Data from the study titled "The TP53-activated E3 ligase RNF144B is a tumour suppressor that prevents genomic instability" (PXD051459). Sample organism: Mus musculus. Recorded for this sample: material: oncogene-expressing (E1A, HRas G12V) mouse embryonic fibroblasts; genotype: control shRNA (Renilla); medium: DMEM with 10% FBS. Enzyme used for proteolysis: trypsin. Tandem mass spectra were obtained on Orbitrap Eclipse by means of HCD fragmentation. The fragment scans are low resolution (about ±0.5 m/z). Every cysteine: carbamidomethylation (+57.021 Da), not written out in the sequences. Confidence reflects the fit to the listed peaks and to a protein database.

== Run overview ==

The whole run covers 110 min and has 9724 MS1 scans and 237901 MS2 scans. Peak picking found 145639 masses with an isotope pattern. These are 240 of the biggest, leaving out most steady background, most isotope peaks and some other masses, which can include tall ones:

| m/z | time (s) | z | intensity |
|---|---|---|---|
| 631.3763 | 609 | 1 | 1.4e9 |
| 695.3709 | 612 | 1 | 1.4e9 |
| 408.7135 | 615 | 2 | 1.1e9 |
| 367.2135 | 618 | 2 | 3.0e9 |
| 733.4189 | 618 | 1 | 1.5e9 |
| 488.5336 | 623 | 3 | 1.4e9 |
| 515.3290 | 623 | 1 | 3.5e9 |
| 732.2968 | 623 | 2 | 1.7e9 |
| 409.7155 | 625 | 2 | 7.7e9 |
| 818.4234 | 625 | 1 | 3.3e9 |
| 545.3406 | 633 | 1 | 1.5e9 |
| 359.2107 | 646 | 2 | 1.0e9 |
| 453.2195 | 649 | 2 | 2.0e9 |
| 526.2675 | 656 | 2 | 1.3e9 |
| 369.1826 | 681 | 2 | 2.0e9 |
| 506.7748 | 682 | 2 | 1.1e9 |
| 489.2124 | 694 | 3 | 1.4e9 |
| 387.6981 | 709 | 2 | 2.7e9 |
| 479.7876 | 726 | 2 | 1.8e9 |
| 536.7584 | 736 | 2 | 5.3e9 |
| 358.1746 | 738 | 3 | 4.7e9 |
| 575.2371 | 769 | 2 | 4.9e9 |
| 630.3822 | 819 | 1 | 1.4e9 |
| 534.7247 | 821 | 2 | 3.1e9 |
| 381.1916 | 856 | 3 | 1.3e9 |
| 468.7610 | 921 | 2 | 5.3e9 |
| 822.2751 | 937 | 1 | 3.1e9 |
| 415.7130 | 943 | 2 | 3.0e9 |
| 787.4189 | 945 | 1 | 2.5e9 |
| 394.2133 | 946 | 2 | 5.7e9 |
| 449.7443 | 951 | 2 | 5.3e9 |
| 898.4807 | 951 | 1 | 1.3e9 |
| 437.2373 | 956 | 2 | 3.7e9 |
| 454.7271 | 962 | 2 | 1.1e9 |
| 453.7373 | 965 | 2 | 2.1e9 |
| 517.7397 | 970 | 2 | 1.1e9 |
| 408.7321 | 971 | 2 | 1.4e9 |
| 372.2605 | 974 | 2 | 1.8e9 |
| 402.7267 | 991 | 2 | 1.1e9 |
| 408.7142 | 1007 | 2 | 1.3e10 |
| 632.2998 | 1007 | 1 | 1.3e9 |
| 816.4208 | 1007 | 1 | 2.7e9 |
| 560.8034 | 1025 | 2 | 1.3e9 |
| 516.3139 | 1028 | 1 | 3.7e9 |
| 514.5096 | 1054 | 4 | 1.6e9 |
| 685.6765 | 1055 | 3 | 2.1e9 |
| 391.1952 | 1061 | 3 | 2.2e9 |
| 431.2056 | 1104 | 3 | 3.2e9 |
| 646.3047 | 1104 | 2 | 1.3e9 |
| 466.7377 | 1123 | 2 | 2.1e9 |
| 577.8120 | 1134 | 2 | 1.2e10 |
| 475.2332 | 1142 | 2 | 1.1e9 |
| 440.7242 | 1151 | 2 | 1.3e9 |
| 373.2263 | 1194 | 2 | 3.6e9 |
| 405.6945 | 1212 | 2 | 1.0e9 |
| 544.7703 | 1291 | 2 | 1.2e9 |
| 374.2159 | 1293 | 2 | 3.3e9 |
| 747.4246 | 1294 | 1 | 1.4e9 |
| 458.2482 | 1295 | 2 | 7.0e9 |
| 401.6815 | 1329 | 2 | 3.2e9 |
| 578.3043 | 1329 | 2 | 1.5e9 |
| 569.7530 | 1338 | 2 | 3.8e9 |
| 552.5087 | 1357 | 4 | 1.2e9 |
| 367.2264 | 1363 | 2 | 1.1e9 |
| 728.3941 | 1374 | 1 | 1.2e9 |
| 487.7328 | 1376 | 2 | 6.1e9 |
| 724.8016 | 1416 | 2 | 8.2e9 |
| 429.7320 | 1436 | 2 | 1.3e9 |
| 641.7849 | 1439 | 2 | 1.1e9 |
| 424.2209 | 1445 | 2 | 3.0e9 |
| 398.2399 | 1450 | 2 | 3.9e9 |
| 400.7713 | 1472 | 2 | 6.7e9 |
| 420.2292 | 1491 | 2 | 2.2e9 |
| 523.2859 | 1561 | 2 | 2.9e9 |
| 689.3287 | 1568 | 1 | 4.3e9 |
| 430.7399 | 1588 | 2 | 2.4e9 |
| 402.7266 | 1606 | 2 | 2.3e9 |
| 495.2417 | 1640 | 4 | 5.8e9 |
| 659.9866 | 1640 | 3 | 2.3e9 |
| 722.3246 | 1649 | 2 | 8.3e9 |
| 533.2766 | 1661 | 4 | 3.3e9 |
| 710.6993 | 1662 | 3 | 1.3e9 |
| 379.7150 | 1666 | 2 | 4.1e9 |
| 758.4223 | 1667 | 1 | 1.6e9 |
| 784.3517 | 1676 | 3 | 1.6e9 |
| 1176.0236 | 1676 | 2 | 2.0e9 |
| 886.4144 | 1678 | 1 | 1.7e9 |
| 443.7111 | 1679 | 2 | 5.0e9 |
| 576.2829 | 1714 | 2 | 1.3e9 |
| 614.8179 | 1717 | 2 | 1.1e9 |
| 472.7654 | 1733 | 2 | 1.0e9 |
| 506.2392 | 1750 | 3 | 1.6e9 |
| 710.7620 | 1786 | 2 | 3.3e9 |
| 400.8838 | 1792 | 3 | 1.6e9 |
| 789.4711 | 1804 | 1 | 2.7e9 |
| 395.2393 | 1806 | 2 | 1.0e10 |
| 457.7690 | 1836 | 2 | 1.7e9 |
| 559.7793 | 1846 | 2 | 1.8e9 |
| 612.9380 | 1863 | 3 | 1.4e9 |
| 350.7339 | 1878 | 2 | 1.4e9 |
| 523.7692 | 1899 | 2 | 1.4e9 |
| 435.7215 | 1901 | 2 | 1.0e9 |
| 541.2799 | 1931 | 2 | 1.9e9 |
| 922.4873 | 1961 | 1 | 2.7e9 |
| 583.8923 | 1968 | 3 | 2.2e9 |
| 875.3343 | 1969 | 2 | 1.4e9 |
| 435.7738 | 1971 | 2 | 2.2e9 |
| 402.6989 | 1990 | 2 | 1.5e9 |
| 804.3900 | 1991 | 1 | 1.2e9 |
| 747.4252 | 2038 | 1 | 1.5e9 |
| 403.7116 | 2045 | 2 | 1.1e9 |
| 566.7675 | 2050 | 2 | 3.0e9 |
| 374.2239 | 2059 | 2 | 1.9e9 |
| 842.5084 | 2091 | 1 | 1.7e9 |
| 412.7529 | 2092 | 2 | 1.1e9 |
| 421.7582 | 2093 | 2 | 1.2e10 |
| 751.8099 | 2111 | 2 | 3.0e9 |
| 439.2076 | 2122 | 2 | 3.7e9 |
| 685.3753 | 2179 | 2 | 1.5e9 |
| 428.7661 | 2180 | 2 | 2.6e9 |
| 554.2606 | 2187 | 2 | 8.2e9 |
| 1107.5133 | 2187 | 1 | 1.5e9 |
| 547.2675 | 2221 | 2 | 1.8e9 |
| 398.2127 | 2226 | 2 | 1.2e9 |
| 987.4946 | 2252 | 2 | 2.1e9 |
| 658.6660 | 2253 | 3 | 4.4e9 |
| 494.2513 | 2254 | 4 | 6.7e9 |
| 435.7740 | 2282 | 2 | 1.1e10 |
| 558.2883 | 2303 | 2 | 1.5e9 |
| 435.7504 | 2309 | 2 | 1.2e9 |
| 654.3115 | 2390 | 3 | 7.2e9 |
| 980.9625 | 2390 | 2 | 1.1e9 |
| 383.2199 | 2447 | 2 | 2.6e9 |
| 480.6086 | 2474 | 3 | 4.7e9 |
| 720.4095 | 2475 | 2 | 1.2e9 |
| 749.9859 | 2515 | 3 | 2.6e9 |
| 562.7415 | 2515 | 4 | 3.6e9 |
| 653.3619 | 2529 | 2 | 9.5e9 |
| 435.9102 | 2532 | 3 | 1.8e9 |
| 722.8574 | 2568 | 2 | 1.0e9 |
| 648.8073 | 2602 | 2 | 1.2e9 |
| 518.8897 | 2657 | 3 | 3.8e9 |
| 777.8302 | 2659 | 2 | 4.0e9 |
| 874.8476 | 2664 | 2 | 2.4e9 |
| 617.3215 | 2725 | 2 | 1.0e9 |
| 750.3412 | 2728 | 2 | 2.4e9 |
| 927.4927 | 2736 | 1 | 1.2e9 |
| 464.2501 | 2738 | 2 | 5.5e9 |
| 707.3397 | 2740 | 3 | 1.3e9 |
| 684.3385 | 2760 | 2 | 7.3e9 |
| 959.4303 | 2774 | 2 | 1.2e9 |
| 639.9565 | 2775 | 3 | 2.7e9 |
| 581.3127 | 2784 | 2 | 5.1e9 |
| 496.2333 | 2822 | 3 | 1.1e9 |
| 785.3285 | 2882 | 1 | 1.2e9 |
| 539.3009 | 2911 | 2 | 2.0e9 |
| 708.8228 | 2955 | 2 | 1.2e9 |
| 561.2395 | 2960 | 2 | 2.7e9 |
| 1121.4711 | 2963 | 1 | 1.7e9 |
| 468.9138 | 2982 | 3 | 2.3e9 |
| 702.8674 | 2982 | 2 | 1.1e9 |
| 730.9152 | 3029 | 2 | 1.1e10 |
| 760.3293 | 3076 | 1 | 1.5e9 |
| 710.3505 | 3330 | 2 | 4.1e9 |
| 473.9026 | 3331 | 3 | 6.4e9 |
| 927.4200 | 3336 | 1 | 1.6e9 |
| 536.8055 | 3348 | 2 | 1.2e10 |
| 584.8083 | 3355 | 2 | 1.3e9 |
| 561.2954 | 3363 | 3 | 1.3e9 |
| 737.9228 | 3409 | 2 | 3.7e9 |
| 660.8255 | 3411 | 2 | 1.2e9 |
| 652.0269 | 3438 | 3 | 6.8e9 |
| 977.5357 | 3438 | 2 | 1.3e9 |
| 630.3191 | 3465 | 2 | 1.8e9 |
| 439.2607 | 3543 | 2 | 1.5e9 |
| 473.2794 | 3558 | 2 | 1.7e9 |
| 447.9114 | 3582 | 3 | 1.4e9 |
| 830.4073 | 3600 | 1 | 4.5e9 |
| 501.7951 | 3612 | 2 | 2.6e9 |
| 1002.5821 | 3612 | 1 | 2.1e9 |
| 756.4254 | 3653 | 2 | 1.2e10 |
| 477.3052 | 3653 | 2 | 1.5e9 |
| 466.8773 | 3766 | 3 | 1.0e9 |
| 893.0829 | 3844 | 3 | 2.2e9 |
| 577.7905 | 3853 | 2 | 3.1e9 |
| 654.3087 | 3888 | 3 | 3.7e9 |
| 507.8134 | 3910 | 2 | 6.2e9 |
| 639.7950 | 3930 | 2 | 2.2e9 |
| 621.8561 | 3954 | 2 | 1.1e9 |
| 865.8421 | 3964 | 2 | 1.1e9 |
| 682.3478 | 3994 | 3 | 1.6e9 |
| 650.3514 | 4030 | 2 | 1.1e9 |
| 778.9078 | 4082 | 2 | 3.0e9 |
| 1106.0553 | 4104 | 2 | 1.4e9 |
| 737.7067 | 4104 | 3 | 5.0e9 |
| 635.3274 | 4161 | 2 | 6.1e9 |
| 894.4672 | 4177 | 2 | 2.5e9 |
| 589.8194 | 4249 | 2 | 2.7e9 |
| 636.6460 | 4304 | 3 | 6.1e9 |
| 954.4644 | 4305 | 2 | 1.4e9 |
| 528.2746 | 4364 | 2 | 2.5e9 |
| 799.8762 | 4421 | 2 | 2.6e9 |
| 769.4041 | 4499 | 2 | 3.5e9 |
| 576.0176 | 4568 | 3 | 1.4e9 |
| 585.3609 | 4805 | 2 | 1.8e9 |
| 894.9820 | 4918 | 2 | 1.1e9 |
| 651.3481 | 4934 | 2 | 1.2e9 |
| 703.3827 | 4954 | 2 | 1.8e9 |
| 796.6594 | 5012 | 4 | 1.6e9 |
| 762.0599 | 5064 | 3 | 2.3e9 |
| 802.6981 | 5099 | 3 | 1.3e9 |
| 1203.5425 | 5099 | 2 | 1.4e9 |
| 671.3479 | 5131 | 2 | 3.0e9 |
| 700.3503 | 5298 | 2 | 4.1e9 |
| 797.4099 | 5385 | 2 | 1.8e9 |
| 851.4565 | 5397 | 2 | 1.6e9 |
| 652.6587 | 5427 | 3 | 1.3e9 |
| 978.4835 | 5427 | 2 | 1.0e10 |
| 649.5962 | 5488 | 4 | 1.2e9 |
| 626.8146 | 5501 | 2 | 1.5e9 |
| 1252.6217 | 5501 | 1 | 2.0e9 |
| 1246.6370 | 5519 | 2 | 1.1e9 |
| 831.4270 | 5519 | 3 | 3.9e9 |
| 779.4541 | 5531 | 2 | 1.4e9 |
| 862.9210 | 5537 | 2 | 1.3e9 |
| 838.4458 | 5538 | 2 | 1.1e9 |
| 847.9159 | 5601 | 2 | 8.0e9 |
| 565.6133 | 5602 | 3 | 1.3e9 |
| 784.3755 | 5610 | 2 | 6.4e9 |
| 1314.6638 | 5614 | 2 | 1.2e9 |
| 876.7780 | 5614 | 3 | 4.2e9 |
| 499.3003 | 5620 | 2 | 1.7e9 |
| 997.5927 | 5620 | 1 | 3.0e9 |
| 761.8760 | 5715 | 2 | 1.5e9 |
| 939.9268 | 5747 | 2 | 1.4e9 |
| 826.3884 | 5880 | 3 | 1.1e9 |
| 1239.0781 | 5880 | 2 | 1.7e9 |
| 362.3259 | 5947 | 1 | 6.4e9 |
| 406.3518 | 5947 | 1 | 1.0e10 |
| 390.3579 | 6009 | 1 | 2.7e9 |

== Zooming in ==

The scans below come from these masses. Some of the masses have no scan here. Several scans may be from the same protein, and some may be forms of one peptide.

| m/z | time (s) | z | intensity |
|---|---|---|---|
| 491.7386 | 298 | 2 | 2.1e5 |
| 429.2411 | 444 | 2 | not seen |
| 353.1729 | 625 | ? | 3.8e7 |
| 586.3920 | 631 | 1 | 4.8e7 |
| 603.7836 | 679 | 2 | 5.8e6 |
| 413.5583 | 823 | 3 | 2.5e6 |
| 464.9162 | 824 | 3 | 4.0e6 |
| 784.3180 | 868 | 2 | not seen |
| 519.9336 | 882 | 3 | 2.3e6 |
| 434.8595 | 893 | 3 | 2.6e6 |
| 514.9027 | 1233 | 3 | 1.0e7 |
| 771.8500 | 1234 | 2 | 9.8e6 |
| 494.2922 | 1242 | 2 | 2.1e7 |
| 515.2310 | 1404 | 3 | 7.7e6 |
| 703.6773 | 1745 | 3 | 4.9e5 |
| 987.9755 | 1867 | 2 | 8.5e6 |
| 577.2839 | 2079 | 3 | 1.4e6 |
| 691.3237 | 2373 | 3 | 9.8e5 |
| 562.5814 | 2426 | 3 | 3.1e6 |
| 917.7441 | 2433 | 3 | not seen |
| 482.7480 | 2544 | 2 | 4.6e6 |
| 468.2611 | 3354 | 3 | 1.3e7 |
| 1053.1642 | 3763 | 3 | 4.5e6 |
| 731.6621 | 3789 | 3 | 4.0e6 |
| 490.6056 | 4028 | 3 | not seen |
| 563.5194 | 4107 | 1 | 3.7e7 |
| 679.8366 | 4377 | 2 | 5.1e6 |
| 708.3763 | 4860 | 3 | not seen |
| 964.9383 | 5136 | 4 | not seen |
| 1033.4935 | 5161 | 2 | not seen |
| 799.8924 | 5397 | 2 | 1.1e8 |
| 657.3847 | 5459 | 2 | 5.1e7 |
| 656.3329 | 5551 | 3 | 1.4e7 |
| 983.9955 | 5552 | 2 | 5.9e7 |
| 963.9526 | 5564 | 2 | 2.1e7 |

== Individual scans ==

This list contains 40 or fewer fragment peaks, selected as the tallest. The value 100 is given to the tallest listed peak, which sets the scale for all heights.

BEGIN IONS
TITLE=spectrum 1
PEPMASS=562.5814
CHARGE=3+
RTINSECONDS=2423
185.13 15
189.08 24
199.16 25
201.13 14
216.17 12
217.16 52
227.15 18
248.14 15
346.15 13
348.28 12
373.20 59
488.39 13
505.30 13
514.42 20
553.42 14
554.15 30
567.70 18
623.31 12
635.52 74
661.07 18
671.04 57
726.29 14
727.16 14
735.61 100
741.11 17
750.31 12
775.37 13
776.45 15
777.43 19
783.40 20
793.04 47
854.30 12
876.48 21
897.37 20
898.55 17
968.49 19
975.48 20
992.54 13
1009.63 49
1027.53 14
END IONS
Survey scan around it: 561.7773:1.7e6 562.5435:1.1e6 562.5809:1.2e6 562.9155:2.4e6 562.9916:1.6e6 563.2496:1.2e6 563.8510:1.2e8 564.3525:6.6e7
What each peak is: y3 +PEK = 373.20 | y8 = 975.48 | y10^2 +FF = 635.52 | y11^2 +A = 671.04 | y12^2 +E = 735.61 | y13^2 +D = 793.04 | b2 +TD = 217.16 | b3 +E = 346.15 | b2-H2O = 199.16 | a2 = 189.08 | y4 or y8^2 = 488.39
Putative peptide: TDEAFFDSERDPEK
Conf.: 99%
From: HEAT repeat-containing protein 1 (Heatr1, G3X9B1)

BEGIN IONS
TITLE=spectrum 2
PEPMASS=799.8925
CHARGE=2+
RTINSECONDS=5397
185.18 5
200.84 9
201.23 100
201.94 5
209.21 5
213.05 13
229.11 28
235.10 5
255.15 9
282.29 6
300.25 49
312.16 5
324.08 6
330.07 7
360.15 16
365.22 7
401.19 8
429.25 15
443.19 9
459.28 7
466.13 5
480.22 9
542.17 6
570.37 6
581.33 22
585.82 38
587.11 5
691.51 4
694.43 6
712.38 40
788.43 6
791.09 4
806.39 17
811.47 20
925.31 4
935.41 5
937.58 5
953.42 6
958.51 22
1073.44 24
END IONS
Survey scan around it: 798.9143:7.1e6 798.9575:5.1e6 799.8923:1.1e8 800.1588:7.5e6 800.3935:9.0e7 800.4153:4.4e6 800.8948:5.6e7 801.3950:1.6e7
What each peak is: y3 +FAK = 365.22 | y4 +D = 480.22 | y5 +T = 581.33 | y6 +M = 712.38 | y7 +V = 811.47 | y8 +F = 958.51 | y9 +D = 1073.44 | y10^2 +P = 585.82 | b2 +SL = 201.23 | b3 +V = 300.25 | b4 +E = 429.25 | b7 +PDF = 788.43 | y6-H2O = 694.43 | b3-H2O = 282.29 | a4 = 401.19 | p-H2O^2 = 791.09
Putative peptide: SLVEPDFVMTDFAK
Conf.: 99%
From: Ubiquitin-like modifier-activating enzyme 1 (Uba1, Q02053)

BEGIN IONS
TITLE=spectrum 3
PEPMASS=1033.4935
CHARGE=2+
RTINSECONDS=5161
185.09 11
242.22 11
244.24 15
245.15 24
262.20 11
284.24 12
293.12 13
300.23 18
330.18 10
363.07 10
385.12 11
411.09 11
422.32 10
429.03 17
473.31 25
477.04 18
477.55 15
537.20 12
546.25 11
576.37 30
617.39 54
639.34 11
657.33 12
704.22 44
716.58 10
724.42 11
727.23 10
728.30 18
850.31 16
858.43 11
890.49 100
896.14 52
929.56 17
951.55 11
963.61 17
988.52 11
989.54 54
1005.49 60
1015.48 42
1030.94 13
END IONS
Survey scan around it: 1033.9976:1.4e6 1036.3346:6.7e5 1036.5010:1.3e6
What each peak is: y2 +SR = 262.20 | y3 +T = 363.07 | y4 +N = 477.04 | y5 +V = 576.37 | y6 +Q = 704.22 | y7 +W = 890.49 | y8 +V = 989.54 | b2 +AL = 185.09 | b3 +D = 300.23 | b4 +E = 429.03 | b7 +YEE = 850.31 | b8 +L = 963.61 | y2-H2O = 244.24 | y2-NH3 = 245.15 | b4-H2O = 411.09
Putative peptide: ALDEYEELNVWQVNTSR
Conf.: 99%
From: DNA replication licensing factor MCM7 (Mcm7, Q61881)

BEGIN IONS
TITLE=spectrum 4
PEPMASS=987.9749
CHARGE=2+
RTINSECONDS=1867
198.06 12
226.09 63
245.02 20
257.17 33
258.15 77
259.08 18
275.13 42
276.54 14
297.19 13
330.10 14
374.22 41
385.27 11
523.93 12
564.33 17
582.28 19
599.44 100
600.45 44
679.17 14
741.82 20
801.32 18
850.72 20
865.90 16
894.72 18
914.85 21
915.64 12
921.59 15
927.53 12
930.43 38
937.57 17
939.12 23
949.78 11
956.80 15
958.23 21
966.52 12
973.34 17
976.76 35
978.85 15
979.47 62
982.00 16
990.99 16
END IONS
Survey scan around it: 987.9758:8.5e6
What each peak is: y2 +QK = 275.13 | y3 +V = 374.22 | y5 +PQ = 599.44 | y16^2 = 930.43 | b2 +DE = 245.02 | y2-H2O = 257.17 | y2-NH3 = 258.15 | y5-NH3 = 582.28 | y5 isotope = 600.45
Putative peptide: DETGQSLREETEPQVQK with an M+1 precursor
Conf.: 95%
From: tRNA (guanine(6)-N(2))-methyltransferase THUMP3 (Thumpd3, P97770)

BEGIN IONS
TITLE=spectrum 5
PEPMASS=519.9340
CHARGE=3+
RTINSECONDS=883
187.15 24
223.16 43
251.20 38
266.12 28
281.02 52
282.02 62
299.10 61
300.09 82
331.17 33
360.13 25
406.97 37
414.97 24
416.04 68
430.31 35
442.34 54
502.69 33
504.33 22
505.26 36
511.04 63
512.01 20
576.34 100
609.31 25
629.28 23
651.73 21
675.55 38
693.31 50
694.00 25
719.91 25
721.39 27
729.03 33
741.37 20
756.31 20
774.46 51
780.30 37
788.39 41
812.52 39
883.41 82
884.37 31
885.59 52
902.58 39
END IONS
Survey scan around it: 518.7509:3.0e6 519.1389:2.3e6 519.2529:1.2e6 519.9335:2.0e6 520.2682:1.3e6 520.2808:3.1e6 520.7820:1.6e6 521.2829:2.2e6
What each peak is: y3 +PSK = 331.17 | y5 +SS = 505.26 | y6 +A = 576.34 | y7 +V = 675.55 | y11^2 = 502.69 | y13^2 +RP = 629.28 | y14^2 +E = 693.31 | y15^2 +A = 729.03 | b7 = 741.37 | b8 +A = 812.52 | b8^2 = 406.97 | b9 +A = 883.41 | b9^2 = 442.34 | y15-H2O^2 = 719.91 | b9 isotope = 884.37
Putative peptide: TAERPGEAAVASSPSK
Conf.: 99%
From: Myristoylated alanine-rich C-kinase substrate (Marcks, P26645)

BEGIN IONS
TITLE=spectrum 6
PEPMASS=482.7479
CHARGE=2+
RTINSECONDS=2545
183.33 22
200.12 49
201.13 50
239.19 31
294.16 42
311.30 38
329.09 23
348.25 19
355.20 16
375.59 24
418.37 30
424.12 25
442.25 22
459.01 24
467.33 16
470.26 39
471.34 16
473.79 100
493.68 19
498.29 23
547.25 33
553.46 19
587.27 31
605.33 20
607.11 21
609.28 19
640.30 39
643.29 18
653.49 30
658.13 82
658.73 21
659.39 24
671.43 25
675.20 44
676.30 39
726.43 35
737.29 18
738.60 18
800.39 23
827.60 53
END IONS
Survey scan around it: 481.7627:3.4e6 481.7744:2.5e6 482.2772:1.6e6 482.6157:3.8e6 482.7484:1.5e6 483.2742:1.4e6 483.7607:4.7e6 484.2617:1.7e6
What each peak is: y2 +FK = 294.16 | y4 +GF = 498.29 | y6 +LD = 726.43 | y7 +T = 827.60 | b2 +HT = 239.19 | b4 +LD = 467.33 | b6 +GF = 671.43 | b6-H2O = 653.49 | b7-H2O = 800.39 | p-H2O^2 = 473.79
Putative peptide: HTLDGFFK
Conf.: 95%
From: DNA polymerase kappa (Polk, Q9QUG2)

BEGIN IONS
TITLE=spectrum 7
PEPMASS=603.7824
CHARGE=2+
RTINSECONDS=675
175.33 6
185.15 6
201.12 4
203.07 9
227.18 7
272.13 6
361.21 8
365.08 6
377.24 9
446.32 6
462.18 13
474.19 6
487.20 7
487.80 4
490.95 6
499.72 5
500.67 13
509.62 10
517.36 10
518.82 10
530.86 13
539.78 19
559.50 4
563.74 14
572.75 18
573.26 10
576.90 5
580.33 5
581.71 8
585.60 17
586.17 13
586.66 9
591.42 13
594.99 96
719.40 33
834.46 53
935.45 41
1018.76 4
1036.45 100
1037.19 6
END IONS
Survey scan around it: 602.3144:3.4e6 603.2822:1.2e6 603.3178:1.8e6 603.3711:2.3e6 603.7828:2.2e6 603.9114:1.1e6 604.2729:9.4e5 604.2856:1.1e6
What each peak is: y1 +R = 175.33 | y3 +GE = 361.21 | y4 +T = 462.18 | y5 +E = 591.42 | y6 +Q = 719.40 | y7 +D = 834.46 | y8 +T = 935.45 | y9 +T = 1036.45 | y9^2 = 518.82 | b3 +AVT = 272.13 | y5-H2O = 573.26 | y10-H2O^2 = 559.50 | p-H2O^2 = 594.99
Putative peptide: AVTTDQETGER
Conf.: 99%
From: DNA replication licensing factor MCM3 (Mcm3, P25206)

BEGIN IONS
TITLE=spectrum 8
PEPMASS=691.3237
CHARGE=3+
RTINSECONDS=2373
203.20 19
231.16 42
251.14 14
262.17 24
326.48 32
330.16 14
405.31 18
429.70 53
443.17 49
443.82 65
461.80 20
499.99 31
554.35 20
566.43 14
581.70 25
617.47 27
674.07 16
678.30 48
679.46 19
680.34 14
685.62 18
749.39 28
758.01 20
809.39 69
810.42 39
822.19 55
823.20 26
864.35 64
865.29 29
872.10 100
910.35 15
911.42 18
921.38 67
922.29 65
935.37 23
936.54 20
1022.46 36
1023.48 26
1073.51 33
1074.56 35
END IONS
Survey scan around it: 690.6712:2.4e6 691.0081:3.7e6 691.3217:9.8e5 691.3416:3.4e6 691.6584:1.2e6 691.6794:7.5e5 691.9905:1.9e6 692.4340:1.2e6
What each peak is: y2 +SR = 262.17 | y6 = 678.30 | y7 +A = 749.39 | y8 +N[Deamidated] = 864.35 | y9 +A = 935.37 | y10 +S = 1022.46 | y17^2 = 911.42 | b2 +IH = 251.14 | b7 = 809.39 | b7^2 = 405.31 | b8^2 +L = 461.80 | p-H2O^3 = 685.62 | y6 isotope = 679.46 | b7 isotope = 810.42 | y8 isotope = 865.29 | y10 isotope = 1023.48
Putative peptide: IHVSDQELQSAN[Deamidated]ASVDDSR
Conf.: 40%
From: Ubiquitin-like modifier-activating enzyme 1 (Uba1, Q02053), if the peptide is right

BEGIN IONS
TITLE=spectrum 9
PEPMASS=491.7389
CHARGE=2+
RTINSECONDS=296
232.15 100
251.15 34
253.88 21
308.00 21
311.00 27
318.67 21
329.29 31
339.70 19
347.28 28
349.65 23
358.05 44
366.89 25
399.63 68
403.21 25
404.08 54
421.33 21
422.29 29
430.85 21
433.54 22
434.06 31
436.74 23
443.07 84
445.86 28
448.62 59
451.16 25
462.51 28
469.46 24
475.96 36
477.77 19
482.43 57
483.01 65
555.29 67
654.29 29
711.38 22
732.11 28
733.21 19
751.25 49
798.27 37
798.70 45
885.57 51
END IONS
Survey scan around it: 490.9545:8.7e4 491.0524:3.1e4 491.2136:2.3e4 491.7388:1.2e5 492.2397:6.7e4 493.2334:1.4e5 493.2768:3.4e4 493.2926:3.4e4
What each peak is: y2 +GR = 232.15 | y3 +D = 347.28 | y5 +HA = 555.29 | y6 +V = 654.29 | y7 +G = 711.38 | y8 +S = 798.70 | y8^2 = 399.63 | y9 +S = 885.57 | b4 = 329.29 | b8 = 751.25 | b4-H2O = 311.00 | b7^2 or y6-H2O^2 = 318.67 | p-H2O^2 = 483.01
Putative peptide: PSSGVHADGR
Conf.: 99%
From: Asnsd1 upstream reading frame (Asdurf, A0A494BB10)

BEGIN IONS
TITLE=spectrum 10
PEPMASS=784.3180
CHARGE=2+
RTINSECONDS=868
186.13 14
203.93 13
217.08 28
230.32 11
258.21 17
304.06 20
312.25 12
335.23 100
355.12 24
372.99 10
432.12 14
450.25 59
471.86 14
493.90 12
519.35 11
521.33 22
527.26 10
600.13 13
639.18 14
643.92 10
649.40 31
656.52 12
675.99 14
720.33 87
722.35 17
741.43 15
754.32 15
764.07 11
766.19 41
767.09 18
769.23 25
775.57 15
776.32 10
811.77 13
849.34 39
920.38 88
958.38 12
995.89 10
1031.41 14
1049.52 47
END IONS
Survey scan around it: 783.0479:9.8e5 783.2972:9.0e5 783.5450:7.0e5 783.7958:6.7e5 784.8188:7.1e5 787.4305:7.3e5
What each peak is: y2 +CR = 335.23 | y3 +N[Deamidated] = 450.25 | y4 +A = 521.33 | y5 +Q = 649.40 | y6 +A = 720.33 | y7 +E = 849.34 | y8 +A = 920.38 | y9 +E = 1049.52 | b2 +TD = 217.08 | b3 +S = 304.06 | b5 +SQ = 519.35 | y3-H2O = 432.12 | y9-H2O = 1031.41 | b4-H2O = 372.99 | p-H2O^2 = 775.57
Putative peptide: TDSSQEAEAQAN[Deamidated]CR
Conf.: 99%
From: Exportin-5 (Xpo5, Q924C1)

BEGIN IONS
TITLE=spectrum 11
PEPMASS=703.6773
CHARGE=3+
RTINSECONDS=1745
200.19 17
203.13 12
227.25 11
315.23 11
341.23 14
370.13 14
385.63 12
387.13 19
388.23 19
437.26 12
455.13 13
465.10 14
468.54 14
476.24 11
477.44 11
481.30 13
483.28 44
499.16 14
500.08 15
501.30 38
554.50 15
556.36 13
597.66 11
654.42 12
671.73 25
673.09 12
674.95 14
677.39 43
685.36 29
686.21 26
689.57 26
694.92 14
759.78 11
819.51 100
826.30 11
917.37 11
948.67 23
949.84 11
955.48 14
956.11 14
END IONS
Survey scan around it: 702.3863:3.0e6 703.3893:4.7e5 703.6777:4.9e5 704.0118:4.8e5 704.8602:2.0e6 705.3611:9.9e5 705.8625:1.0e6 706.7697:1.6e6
What each peak is: y6 = 689.57 | y7 +H = 826.30 | y15^2 = 819.51 | b2 +AQ = 200.19 | b15^2 = 759.78 | b10 or y18^2 = 955.48
Putative peptide: AQGSQPVTSVAEQHPAVCSR
Conf.: 90%
From: Histone-lysine N-methyltransferase 2D (Kmt2d, Q6PDK2)

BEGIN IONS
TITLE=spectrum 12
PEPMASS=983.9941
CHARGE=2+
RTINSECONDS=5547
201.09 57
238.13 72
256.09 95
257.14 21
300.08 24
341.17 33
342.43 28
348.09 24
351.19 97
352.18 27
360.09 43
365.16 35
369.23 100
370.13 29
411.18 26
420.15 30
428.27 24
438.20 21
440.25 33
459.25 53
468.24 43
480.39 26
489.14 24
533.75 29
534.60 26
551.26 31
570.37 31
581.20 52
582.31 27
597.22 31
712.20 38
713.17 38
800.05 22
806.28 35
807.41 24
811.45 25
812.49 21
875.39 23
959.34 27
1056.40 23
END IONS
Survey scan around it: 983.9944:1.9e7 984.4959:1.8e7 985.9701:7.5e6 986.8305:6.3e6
Relative to scan 2, the neutral mass is about 368.20 Da heavier. The peaks in common include scan 2's b2, y3, y4, y5, y6 and y7.
What each peak is: y3 +FAK = 365.16 | y4 +D = 480.39 | y5 +T = 581.20 | y6 +M = 712.20 | y7 +V = 811.45 | y14^2 = 800.05 | b2 +SL = 201.09 | b4 +PA = 369.23 | y3-NH3 = 348.09 | y9-NH3 = 1056.40 | b4-H2O = 351.19 | b5-H2O = 438.20 | b6-H2O = 551.26 | a4 = 341.17 | a5 = 428.27 | b4-H2O isotope = 352.18 | b4 isotope = 370.13
Putative peptide: SLPASLVEPDFVMTDFAK
Conf.: 90%
From: Ubiquitin-like modifier-activating enzyme 1 (Uba1, Q02053)

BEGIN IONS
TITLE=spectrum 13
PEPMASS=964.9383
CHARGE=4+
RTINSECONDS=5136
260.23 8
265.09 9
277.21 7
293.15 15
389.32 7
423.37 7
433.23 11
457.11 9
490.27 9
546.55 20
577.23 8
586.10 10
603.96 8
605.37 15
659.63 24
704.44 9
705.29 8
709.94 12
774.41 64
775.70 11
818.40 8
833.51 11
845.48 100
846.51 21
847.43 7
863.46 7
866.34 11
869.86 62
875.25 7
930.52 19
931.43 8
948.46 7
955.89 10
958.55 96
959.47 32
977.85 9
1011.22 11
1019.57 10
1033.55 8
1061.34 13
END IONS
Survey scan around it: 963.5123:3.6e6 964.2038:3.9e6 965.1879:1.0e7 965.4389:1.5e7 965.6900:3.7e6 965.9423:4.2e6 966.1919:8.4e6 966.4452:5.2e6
What each peak is: y2 +LK = 260.23 | y3 +E = 389.32 | y5 +SE = 605.37 | y6 +V = 704.44 | y7 +E = 833.51 | y8 +D = 948.46 | y10^2 +EE = 603.96 | y12^2 +PD = 709.94 | y21^3 = 869.86 | b3 +RFE = 433.23 | b6 +IIN[Deamidated] = 774.41 | b7 +A = 845.48 | b7^2 = 423.37 | b8 +I = 958.55 | y8-H2O = 930.52 | b7 isotope = 846.51 | b8 isotope = 959.47
Putative peptide: RFEIIN[Deamidated]AIYEPTEEECEWKPDEEDEVSEELK
Conf.: 98%
From: Nucleosome assembly protein 1-like 1 (Nap1l1, P28656)

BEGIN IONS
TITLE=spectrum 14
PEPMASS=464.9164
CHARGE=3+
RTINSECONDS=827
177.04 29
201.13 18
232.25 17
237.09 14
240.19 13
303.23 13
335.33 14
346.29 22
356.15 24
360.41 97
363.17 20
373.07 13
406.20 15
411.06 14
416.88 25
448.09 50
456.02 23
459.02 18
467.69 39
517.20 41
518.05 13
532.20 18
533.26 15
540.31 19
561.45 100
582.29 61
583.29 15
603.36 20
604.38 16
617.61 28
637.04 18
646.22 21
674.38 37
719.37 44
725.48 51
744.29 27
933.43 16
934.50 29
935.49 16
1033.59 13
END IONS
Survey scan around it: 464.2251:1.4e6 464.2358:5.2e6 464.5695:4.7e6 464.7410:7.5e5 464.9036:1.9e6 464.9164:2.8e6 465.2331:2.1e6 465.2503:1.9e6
What each peak is: y2 +GR = 232.25 | y4 +SE = 448.09 | y5 +I = 561.45 | y6 +I = 674.38 | y7^2 +H = 406.20 | b3 +RAQ = 356.15 | b5 +PE = 582.29 | b6 +H = 719.37 | b6^2 = 360.41 | b7^2 +I = 416.88 | b9^2 +IS = 517.20 | p-H2O^3 = 459.02
Putative peptide: RAQPEHIISEGR
Conf.: 99%
From: 3-mercaptopyruvate sulfurtransferase (Mpst, Q99J99)

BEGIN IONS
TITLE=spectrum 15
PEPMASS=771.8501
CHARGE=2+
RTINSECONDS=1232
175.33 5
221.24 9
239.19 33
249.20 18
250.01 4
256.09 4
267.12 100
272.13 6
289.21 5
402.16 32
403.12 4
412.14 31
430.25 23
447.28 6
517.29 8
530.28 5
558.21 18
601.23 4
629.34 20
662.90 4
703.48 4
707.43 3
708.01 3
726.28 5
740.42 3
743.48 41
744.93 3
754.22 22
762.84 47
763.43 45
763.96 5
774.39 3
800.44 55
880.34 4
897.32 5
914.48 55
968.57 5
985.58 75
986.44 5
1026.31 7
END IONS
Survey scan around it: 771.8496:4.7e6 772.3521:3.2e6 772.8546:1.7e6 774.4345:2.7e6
What each peak is: y1 +R = 175.33 | y2 +N = 289.21 | y4 +DL = 517.29 | y6 +PE = 743.48 | y7 +G = 800.44 | y8 +N = 914.48 | y9 +A = 985.58 | y12^2 +EYQ = 703.48 | b2 +HE = 267.12 | b3 +Y = 430.25 | b4 +Q = 558.21 | b5 +A = 629.34 | b9 = 1026.31 | y2-NH3 = 272.13 | y9-NH3 = 968.57 | b2-H2O = 249.20 | b3-H2O = 412.14 | b8-NH3 = 880.34 | a2 = 239.19 | a4 = 530.28 | a5 = 601.23 | y3 or a3 = 402.16 | p-H2O^2 = 762.84 | y9 isotope = 986.44
Putative peptide: HEYQANGPEDLNR
Conf.: 99%
From: Destrin (Dstn, Q9R0P5)

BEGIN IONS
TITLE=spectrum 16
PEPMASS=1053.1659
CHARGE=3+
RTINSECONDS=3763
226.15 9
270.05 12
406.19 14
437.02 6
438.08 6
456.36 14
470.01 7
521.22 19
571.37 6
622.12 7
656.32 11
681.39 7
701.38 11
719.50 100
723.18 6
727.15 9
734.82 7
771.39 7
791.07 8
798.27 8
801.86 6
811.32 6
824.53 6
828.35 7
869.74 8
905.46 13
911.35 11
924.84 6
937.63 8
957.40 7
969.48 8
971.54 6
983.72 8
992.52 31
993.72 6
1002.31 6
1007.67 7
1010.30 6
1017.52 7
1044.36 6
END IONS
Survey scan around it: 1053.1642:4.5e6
What each peak is: y4 = 406.19 | y5 +N[Deamidated] = 521.22 | y7 +PT = 719.50 | y9 +SV = 905.46 | y10 +S = 992.52 | b5 = 456.36 | b7 +PK = 681.39 | b18^2 = 869.74 | b20^2 +LS = 969.48 | y7-H2O = 701.38 | b3-H2O = 226.15
Putative peptide: VSGPDPKPGSNCSPAQSALSEVSSVPTN[Deamidated]GMAK
Conf.: 90%
From: Ubiquitin-like modifier-activating enzyme 1 (Uba1, Q02053)

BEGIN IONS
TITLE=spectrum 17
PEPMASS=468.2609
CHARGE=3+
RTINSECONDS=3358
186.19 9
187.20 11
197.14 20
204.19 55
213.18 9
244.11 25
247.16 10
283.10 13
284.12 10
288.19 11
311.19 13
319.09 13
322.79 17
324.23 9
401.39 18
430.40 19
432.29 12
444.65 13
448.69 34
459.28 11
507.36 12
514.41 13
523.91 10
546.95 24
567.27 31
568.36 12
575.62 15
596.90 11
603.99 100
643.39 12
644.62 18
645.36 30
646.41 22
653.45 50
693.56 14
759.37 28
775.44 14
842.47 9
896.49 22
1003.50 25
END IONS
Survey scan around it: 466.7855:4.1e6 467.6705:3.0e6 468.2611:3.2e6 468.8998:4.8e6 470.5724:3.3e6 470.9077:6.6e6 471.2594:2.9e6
What each peak is: y2 +GK = 204.19 | y3 +D = 319.09 | y4 +L = 432.29 | y7 +LDV = 759.37 | y8 +H = 896.49 | y8^2 = 448.69 | y10^2 +PV = 546.95 | y11^2 +G = 575.62 | y12^2 +G = 603.99 | y13^2 +V = 653.45 | b2 +PV = 197.14 | b4 +GG = 311.19 | b6 +PV = 507.36 | b7^2 +H = 322.79 | y2-H2O = 186.19
Putative peptide: PVGGPVHLDVLDGK
Conf.: 99%
From: MAP7 domain-containing protein 2 (Map7d2, A2AG50)

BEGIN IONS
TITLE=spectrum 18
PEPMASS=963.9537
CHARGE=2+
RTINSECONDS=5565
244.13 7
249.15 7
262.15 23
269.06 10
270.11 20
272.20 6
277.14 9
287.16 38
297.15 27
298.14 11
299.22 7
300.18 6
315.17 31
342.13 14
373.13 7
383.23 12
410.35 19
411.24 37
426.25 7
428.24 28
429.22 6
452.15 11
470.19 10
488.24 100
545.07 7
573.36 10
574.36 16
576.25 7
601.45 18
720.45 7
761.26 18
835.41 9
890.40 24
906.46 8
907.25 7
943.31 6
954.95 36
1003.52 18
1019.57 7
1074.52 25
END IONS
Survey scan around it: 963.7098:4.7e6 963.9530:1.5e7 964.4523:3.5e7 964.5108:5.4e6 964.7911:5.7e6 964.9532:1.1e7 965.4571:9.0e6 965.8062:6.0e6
What each peak is: y2 +DK = 262.15 | y4 +PE = 488.24 | y5 +L = 601.45 | y6 +C = 761.26 | y7 +E = 890.40 | y8 +L = 1003.52 | y9 +A = 1074.52 | b2 +QW = 315.17 | b3 +L = 428.24 | y2-H2O = 244.13 | y3-H2O = 373.13 | y4-H2O = 470.19 | b2-H2O = 297.15 | b3-H2O = 410.35 | b3-NH3 = 411.24 | b4-H2O = 573.36 | b4-NH3 = 574.36 | b5-H2O = 720.45 | b6-H2O = 835.41 | b7-H2O = 906.46 | b8-H2O = 1019.57 | a2 = 287.16 | p-H2O^2 = 954.95 | b3 isotope = 429.22
Putative peptide: QWLYFDALECLPEDK
Conf.: 99%
From: Ubiquitin-like modifier-activating enzyme 1 (Uba1, Q02053)

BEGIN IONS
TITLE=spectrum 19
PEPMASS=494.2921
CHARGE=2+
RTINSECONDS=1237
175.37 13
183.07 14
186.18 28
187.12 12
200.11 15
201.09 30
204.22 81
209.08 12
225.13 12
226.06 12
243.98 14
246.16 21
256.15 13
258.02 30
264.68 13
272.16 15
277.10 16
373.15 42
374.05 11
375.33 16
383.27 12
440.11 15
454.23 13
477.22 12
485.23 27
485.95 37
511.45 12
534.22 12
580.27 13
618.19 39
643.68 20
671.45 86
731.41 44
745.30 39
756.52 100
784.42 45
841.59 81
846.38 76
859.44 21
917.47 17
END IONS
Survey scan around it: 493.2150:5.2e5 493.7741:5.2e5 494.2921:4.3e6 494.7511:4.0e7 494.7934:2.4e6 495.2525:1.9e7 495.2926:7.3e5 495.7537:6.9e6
What each peak is: y2 +GK = 204.22 | y4 +CI = 477.22 | y5 +G = 534.22 | b3 +RLI = 383.27 | b4 +A = 454.23 | b5 +G = 511.45 | b6 +C = 671.45 | b7 +I = 784.42 | b8 +G = 841.59 | y2-H2O = 186.18 | p-H2O^2 = 485.23
Putative peptide: RLIAGCIGK
Conf.: 99%
From: Exportin-5 (Xpo5, Q924C1)

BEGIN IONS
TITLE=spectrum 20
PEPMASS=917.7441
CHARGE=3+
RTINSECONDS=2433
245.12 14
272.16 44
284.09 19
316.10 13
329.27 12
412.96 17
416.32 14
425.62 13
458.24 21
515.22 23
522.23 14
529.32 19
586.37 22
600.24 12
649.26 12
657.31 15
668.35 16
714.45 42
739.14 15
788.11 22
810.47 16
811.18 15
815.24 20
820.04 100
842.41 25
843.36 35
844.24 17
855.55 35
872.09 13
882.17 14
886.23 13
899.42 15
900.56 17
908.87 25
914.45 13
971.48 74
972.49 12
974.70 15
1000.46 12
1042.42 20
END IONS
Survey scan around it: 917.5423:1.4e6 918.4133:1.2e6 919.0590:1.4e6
What each peak is: y2 +PR = 272.16 | y5 +GGE = 515.22 | y6 +A = 586.37 | y8 +GA = 714.45 | y10 +AE = 914.45 | y19^2 = 820.04 | b2 +DE = 245.12 | b3 +A = 316.10 | b6 +AAA = 529.32 | b7 +A = 600.24 | y7^2 or b8^2 = 329.27 | y4 or b5 = 458.24 | y7 or b8 = 657.31 | b10 or y9 = 843.36 | y20^2 or b21^2 = 855.55 | y21-H2O^2 or b22-H2O^2 = 882.17 | y11 or b12 = 971.48 | b13 or y12 = 1042.42
Putative peptide: DEAAAAAGGEGAAAPGEQAGGAGAEGAAGGEPR
Conf.: 99%
From: Myristoylated alanine-rich C-kinase substrate (Marcks, P26645)

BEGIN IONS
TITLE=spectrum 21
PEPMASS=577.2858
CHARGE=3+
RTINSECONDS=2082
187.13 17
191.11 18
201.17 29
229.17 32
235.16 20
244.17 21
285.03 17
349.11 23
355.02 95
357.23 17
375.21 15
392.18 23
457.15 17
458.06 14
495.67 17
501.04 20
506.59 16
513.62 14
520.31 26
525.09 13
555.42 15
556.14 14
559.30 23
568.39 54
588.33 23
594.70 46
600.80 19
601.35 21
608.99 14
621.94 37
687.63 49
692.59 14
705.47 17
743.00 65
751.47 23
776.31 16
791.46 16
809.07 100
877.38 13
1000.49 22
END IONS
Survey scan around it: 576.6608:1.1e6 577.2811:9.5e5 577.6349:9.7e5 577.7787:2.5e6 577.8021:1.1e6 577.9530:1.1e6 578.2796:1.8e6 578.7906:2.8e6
What each peak is: y6 = 705.47 | y7 +A = 776.31 | y8^2 +H = 457.15 | y9 +S = 1000.49 | y9^2 = 501.04 | y11^2 +LE = 621.94 | y12^2 +M = 687.63 | y13^2 +Q = 751.47 | y14^2 +D = 809.07 | b2 +ID = 229.17 | b3 +Q = 357.23 | b5 +ML = 601.35 | b9^2 = 513.62 | a2 = 201.17
Putative peptide: IDQMLESHASTIQEK
Conf.: 99%
From: RB1-inducible coiled-coil protein 1 (Rb1cc1, Q9ESK9)

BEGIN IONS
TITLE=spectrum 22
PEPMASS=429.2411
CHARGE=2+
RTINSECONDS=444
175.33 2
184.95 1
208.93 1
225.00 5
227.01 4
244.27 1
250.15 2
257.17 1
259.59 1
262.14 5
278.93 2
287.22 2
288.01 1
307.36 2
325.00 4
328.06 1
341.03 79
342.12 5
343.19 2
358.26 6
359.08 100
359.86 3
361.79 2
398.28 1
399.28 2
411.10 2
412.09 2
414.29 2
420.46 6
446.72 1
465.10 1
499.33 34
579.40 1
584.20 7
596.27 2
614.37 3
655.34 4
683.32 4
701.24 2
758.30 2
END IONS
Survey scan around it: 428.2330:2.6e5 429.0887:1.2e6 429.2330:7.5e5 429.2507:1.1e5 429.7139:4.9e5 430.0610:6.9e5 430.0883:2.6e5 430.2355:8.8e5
What each peak is: y2 +SR = 262.14 | y3 +P = 359.08 | y5 +VR = 614.37 | b3 +GWV = 343.19 | b4 +R = 499.33 | b6 +PS = 683.32 | a6 = 655.34
Putative peptide: GWVRPSR
Conf.: 95%
From: Tyrosine-protein kinase transmembrane receptor ROR2 (Ror2, Q9Z138)

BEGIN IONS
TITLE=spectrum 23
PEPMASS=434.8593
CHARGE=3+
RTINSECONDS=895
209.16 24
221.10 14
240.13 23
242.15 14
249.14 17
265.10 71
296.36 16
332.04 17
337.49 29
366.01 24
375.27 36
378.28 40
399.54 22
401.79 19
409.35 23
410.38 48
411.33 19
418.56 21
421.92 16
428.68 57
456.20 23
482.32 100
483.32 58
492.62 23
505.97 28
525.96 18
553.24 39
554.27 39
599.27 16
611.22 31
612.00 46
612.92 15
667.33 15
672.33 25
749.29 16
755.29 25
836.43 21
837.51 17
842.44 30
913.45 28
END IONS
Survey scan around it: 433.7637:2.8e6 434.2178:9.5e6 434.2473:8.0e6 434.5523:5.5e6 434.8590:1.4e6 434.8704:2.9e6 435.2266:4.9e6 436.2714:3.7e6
What each peak is: y5^2 = 332.04 | y6 +S = 749.29 | y6^2 = 375.27 | y7 +S = 836.43 | y8^2 +F = 492.62
Putative peptide: MSTFSSEDDRK
Conf.: 90%
From: DNA polymerase kappa (Polk, Q9QUG2)

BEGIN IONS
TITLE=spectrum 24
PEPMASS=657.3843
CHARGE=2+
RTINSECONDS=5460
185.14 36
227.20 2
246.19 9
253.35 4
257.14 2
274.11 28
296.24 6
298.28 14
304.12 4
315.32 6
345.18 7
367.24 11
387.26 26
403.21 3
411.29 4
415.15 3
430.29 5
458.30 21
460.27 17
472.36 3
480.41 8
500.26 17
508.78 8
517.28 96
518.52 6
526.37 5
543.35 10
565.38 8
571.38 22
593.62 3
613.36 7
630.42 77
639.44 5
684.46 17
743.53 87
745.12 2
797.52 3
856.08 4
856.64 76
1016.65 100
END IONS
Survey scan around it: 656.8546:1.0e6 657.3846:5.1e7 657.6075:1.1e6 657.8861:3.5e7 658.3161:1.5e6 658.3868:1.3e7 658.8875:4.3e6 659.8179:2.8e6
What each peak is: y2 +ER = 304.12 | y3 +V = 403.21 | y4 +G = 460.27 | y5 +G = 517.28 | y6 +L = 630.42 | y7 +L = 743.53 | y8 +L = 856.64 | y9 +C = 1016.65 | y9^2 = 508.78 | y10^2 +L = 565.38 | b2 +AI = 185.14 | b3 +L = 298.28 | b4 +C = 458.30 | b5 +L = 571.38 | b6 +L = 684.46 | b7 +L = 797.52 | y5-NH3 = 500.26 | y6-NH3 = 613.36 | a4 = 430.29 | a5 = 543.35
Putative peptide: AILCLLLGGVER
Conf.: 99%
From: DNA replication licensing factor MCM3 (Mcm3, P25206)

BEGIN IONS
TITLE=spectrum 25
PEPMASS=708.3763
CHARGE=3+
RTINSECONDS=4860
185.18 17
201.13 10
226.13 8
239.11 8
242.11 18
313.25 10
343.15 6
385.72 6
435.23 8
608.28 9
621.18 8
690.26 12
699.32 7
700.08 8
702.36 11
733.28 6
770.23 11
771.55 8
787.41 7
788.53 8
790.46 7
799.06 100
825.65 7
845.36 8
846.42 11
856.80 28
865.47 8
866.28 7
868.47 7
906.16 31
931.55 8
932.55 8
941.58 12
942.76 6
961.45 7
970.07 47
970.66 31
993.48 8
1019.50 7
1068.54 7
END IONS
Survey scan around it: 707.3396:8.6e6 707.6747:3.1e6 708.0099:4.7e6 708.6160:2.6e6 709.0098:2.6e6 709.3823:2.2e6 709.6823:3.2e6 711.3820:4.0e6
What each peak is: y6 = 733.28 | y7 +I = 846.42 | y13^2 = 799.06 | y14^2 +D = 856.80 | y15^2 +V = 906.16 | y16^2 +A = 941.58 | y17^2 +G = 970.07 | b2 +AL = 185.18 | b3 +G = 242.11 | b4 +A = 313.25 | b9 = 865.47 | y16-H2O^2 = 932.55 | p-H2O^3 = 702.36
Putative peptide: ALGAVDPQLQHFIEVETQK
Conf.: 99%
From: Mitochondrial import inner membrane translocase subunit Tim8 A (Timm8a1, Q9WVA2)

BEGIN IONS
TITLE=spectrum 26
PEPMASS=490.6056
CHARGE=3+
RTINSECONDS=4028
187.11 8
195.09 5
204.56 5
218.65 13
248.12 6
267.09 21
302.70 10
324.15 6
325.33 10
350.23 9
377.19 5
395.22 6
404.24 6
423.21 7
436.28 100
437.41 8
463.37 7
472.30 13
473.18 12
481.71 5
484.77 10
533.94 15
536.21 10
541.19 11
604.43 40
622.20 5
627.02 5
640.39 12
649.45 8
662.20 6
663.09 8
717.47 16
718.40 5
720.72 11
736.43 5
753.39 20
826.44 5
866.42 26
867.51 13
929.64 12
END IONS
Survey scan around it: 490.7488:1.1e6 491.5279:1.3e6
What each peak is: y3 +WAQ = 404.24 | y4 +H = 541.19 | y5 +V = 640.39 | y6 +L = 753.39 | y6^2 = 377.19 | y7 +L = 866.42 | b2 +HG = 195.09 | b4 +LQ = 436.28 | b4^2 = 218.65 | b5^2 +P = 267.09 | b6 +A = 604.43 | b6^2 = 302.70 | b7 +L = 717.47 | b9 +LV = 929.64 | b10^2 +H = 533.94 | b11^2 +W = 627.02 | y6-NH3 = 736.43 | p-H2O^3 = 484.77 | b4 isotope = 437.41 | b7 isotope = 718.40 | y7 isotope = 867.51
Putative peptide: HGLQPALLVHWAQ
Conf.: 99%
From: E3 SUMO-protein ligase RanBP2 (Ranbp2, Q9ERU9)

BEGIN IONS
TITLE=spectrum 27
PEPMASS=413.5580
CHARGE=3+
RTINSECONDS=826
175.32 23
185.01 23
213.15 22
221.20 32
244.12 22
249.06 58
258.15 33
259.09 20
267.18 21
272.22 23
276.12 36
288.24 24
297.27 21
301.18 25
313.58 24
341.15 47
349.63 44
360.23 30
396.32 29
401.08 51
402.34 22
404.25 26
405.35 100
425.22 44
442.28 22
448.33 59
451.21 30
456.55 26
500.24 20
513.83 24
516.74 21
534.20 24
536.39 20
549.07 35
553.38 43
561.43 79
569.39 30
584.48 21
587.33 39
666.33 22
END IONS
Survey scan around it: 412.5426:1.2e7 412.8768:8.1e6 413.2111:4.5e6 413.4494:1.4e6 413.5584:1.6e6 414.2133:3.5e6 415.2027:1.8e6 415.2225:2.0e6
What each peak is: y2 +IR = 288.24 | y3 +H = 425.22 | y3^2 = 213.15 | y4 +Q = 553.38 | b2 +RD = 272.22 | b3 +E = 401.08 | b4 +V = 500.24 | b5 +S = 587.33 | a2 = 244.12
Putative peptide: RDEVSVQHIR
Conf.: 99%
From: Tetratricopeptide repeat protein 19, mitochondrial (Ttc19, Q8CC21)

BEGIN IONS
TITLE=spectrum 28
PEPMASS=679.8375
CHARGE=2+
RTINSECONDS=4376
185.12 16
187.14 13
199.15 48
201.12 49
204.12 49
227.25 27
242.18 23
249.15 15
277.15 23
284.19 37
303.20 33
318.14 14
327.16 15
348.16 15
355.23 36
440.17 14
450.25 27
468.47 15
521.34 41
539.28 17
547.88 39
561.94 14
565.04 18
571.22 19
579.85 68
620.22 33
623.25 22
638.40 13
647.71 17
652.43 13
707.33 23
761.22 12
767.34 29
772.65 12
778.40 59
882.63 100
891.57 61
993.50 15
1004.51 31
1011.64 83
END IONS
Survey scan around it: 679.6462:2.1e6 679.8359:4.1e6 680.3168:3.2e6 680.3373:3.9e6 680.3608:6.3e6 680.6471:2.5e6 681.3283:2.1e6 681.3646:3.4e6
What each peak is: y5 = 620.22 | y6 +S = 707.33 | y9 +PSL = 1004.51 | b2 +GE = 187.14 | b3 +P = 284.19 | b4 +A = 355.23 | b6 +PS = 539.28 | b7 +L = 652.43 | a4 = 327.16
Putative peptide: GEPAPSLSSRDSR
Conf.: 95%
From: mRNA decay activator protein ZFP36L1 (Zfp36l1, P23950)

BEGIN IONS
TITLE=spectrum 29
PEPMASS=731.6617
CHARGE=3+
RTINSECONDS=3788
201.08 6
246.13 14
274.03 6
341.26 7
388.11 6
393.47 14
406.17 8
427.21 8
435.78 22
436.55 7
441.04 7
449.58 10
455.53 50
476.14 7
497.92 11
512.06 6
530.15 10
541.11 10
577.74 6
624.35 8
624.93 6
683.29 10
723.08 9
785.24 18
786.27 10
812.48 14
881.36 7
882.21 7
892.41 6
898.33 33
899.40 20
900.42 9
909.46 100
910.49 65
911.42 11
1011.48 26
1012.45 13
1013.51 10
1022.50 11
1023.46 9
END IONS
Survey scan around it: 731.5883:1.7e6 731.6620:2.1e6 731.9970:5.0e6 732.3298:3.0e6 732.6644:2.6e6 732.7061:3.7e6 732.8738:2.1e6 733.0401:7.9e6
What each peak is: y3 +QMK = 406.17 | y5 +NY = 683.29 | y6 +E = 812.48 | y7 +P = 909.46 | y7^2 = 455.53 | y8 +L = 1022.50 | y8^2 = 512.06 | b2 +NM = 246.13 | b6 = 785.24 | b6^2 = 393.47 | b7 +L = 898.33 | b7^2 = 449.58 | b8 +L = 1011.48 | y7-NH3 = 892.41 | b7-NH3 = 881.36 | b6 isotope = 786.27 | b7 isotope = 899.40 | b8 isotope = 1012.45
Putative peptide: NMQHCNLLCLPENYQMK
Conf.: 99%
From: N-alpha-acetyltransferase 10 (Naa10, Q9QY36) (or a close relative)

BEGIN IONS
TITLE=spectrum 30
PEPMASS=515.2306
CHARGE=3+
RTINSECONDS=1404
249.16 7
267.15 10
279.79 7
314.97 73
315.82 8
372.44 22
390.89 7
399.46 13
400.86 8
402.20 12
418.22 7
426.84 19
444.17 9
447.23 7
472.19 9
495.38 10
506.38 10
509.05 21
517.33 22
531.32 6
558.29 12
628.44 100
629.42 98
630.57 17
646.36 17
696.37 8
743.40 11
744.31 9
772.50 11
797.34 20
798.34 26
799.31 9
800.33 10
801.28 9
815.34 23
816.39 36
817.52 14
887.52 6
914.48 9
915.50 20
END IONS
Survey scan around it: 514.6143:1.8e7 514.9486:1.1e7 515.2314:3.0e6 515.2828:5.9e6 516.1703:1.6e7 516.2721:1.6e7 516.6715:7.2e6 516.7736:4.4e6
What each peak is: y4 = 517.33 | y5 +E = 646.36 | y6 +P = 743.40 | y6^2 = 372.44 | y7 +G = 800.33 | y7^2 = 400.86 | y8 +N[Deamidated] = 915.50 | b2 +HE = 267.15 | b4 +YQ = 558.29 | b4^2 = 279.79 | b5^2 +A = 314.97 | b11^2 = 628.44 | b2-H2O = 249.16 | y3 or a3 = 402.20
Putative peptide: HEYQAN[Deamidated]GPEDLNR
Conf.: 40%
From: Destrin (Dstn, Q9R0P5), if the peptide is right

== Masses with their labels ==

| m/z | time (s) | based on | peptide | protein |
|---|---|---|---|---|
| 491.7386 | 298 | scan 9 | PSSGVHADGR | Asdurf |
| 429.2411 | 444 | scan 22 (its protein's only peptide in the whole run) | GWVRPSR | Ror2 (rests on one peptide) |
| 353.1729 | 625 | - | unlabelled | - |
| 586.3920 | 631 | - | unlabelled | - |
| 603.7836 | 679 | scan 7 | AVTTDQETGER | Mcm3 |
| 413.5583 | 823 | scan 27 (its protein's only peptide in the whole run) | RDEVSVQHIR | Ttc19 (rests on one peptide) |
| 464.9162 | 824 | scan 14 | RAQPEHIISEGR | Mpst |
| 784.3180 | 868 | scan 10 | TDSSQEAEAQAN[Deamidated]CR | Xpo5 |
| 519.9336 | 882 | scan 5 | TAERPGEAAVASSPSK | Marcks |
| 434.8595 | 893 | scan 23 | MSTFSSEDDRK | Polk |
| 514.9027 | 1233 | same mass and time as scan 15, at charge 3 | HEYQANGPEDLNR | Dstn |
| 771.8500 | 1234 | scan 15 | HEYQANGPEDLNR | Dstn |
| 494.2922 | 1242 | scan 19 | RLIAGCIGK | Xpo5 |
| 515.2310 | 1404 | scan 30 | HEYQAN[Deamidated]GPEDLNR (only a guess) | Dstn, if the peptide is right |
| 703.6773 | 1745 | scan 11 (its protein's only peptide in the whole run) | AQGSQPVTSVAEQHPAVCSR | Kmt2d (rests on one peptide) |
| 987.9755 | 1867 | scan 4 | DETGQSLREETEPQVQK with an M+1 precursor | Thumpd3 |
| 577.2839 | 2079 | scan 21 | IDQMLESHASTIQEK | Rb1cc1 |
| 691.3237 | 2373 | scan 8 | IHVSDQELQSAN[Deamidated]ASVDDSR (only a guess) | Uba1, if the peptide is right |
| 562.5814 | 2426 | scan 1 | TDEAFFDSERDPEK | Heatr1 |
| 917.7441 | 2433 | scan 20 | DEAAAAAGGEGAAAPGEQAGGAGAEGAAGGEPR | Marcks |
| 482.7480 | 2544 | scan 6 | HTLDGFFK | Polk |
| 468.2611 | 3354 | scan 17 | PVGGPVHLDVLDGK | Map7d2 |
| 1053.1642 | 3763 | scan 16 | VSGPDPKPGSNCSPAQSALSEVSSVPTN[Deamidated]GMAK | Uba1 |
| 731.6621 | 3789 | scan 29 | NMQHCNLLCLPENYQMK | Naa10 (or a close relative) |
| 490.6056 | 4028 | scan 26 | HGLQPALLVHWAQ | Ranbp2 |
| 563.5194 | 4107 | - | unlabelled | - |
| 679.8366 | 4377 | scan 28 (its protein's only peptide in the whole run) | GEPAPSLSSRDSR | Zfp36l1 (rests on one peptide) |
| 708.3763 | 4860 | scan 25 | ALGAVDPQLQHFIEVETQK | Timm8a1 |
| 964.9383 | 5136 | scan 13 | RFEIIN[Deamidated]AIYEPTEEECEWKPDEEDEVSEELK | Nap1l1 |
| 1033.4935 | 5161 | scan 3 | ALDEYEELNVWQVNTSR | Mcm7 |
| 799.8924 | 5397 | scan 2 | SLVEPDFVMTDFAK | Uba1 |
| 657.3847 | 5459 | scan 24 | AILCLLLGGVER | Mcm3 |
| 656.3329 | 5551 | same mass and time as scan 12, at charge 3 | SLPASLVEPDFVMTDFAK | Uba1 |
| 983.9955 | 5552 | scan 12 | SLPASLVEPDFVMTDFAK | Uba1 |
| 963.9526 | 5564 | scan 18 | QWLYFDALECLPEDK | Uba1 |

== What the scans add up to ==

- Scans 2, 12, 16 and 18: 4 peptides of Ubiquitin-like modifier-activating enzyme 1 (Uba1, Q02053). These scans cover residues 12-43, 305-322 and 422-436 of its 1058 residues. Scan 8 may belong here too.
- Scans 5 and 20: 2 peptides of Myristoylated alanine-rich C-kinase substrate (Marcks, P26645). These scans cover residues 15-30 and 187-219 of its 309 residues.
- Scans 6 and 23: 2 peptides of DNA polymerase kappa (Polk, Q9QUG2). These scans cover residues 512-522 and 845-852 of its 852 residues.
- Scans 7 and 24: 2 peptides of DNA replication licensing factor MCM3 (Mcm3, P25206). These scans cover residues 316-327 and 381-391 of its 812 residues.
- Scans 10 and 19: 2 peptides of Exportin-5 (Xpo5, Q924C1). These scans cover residues 209-222 and 1152-1160 of its 1204 residues.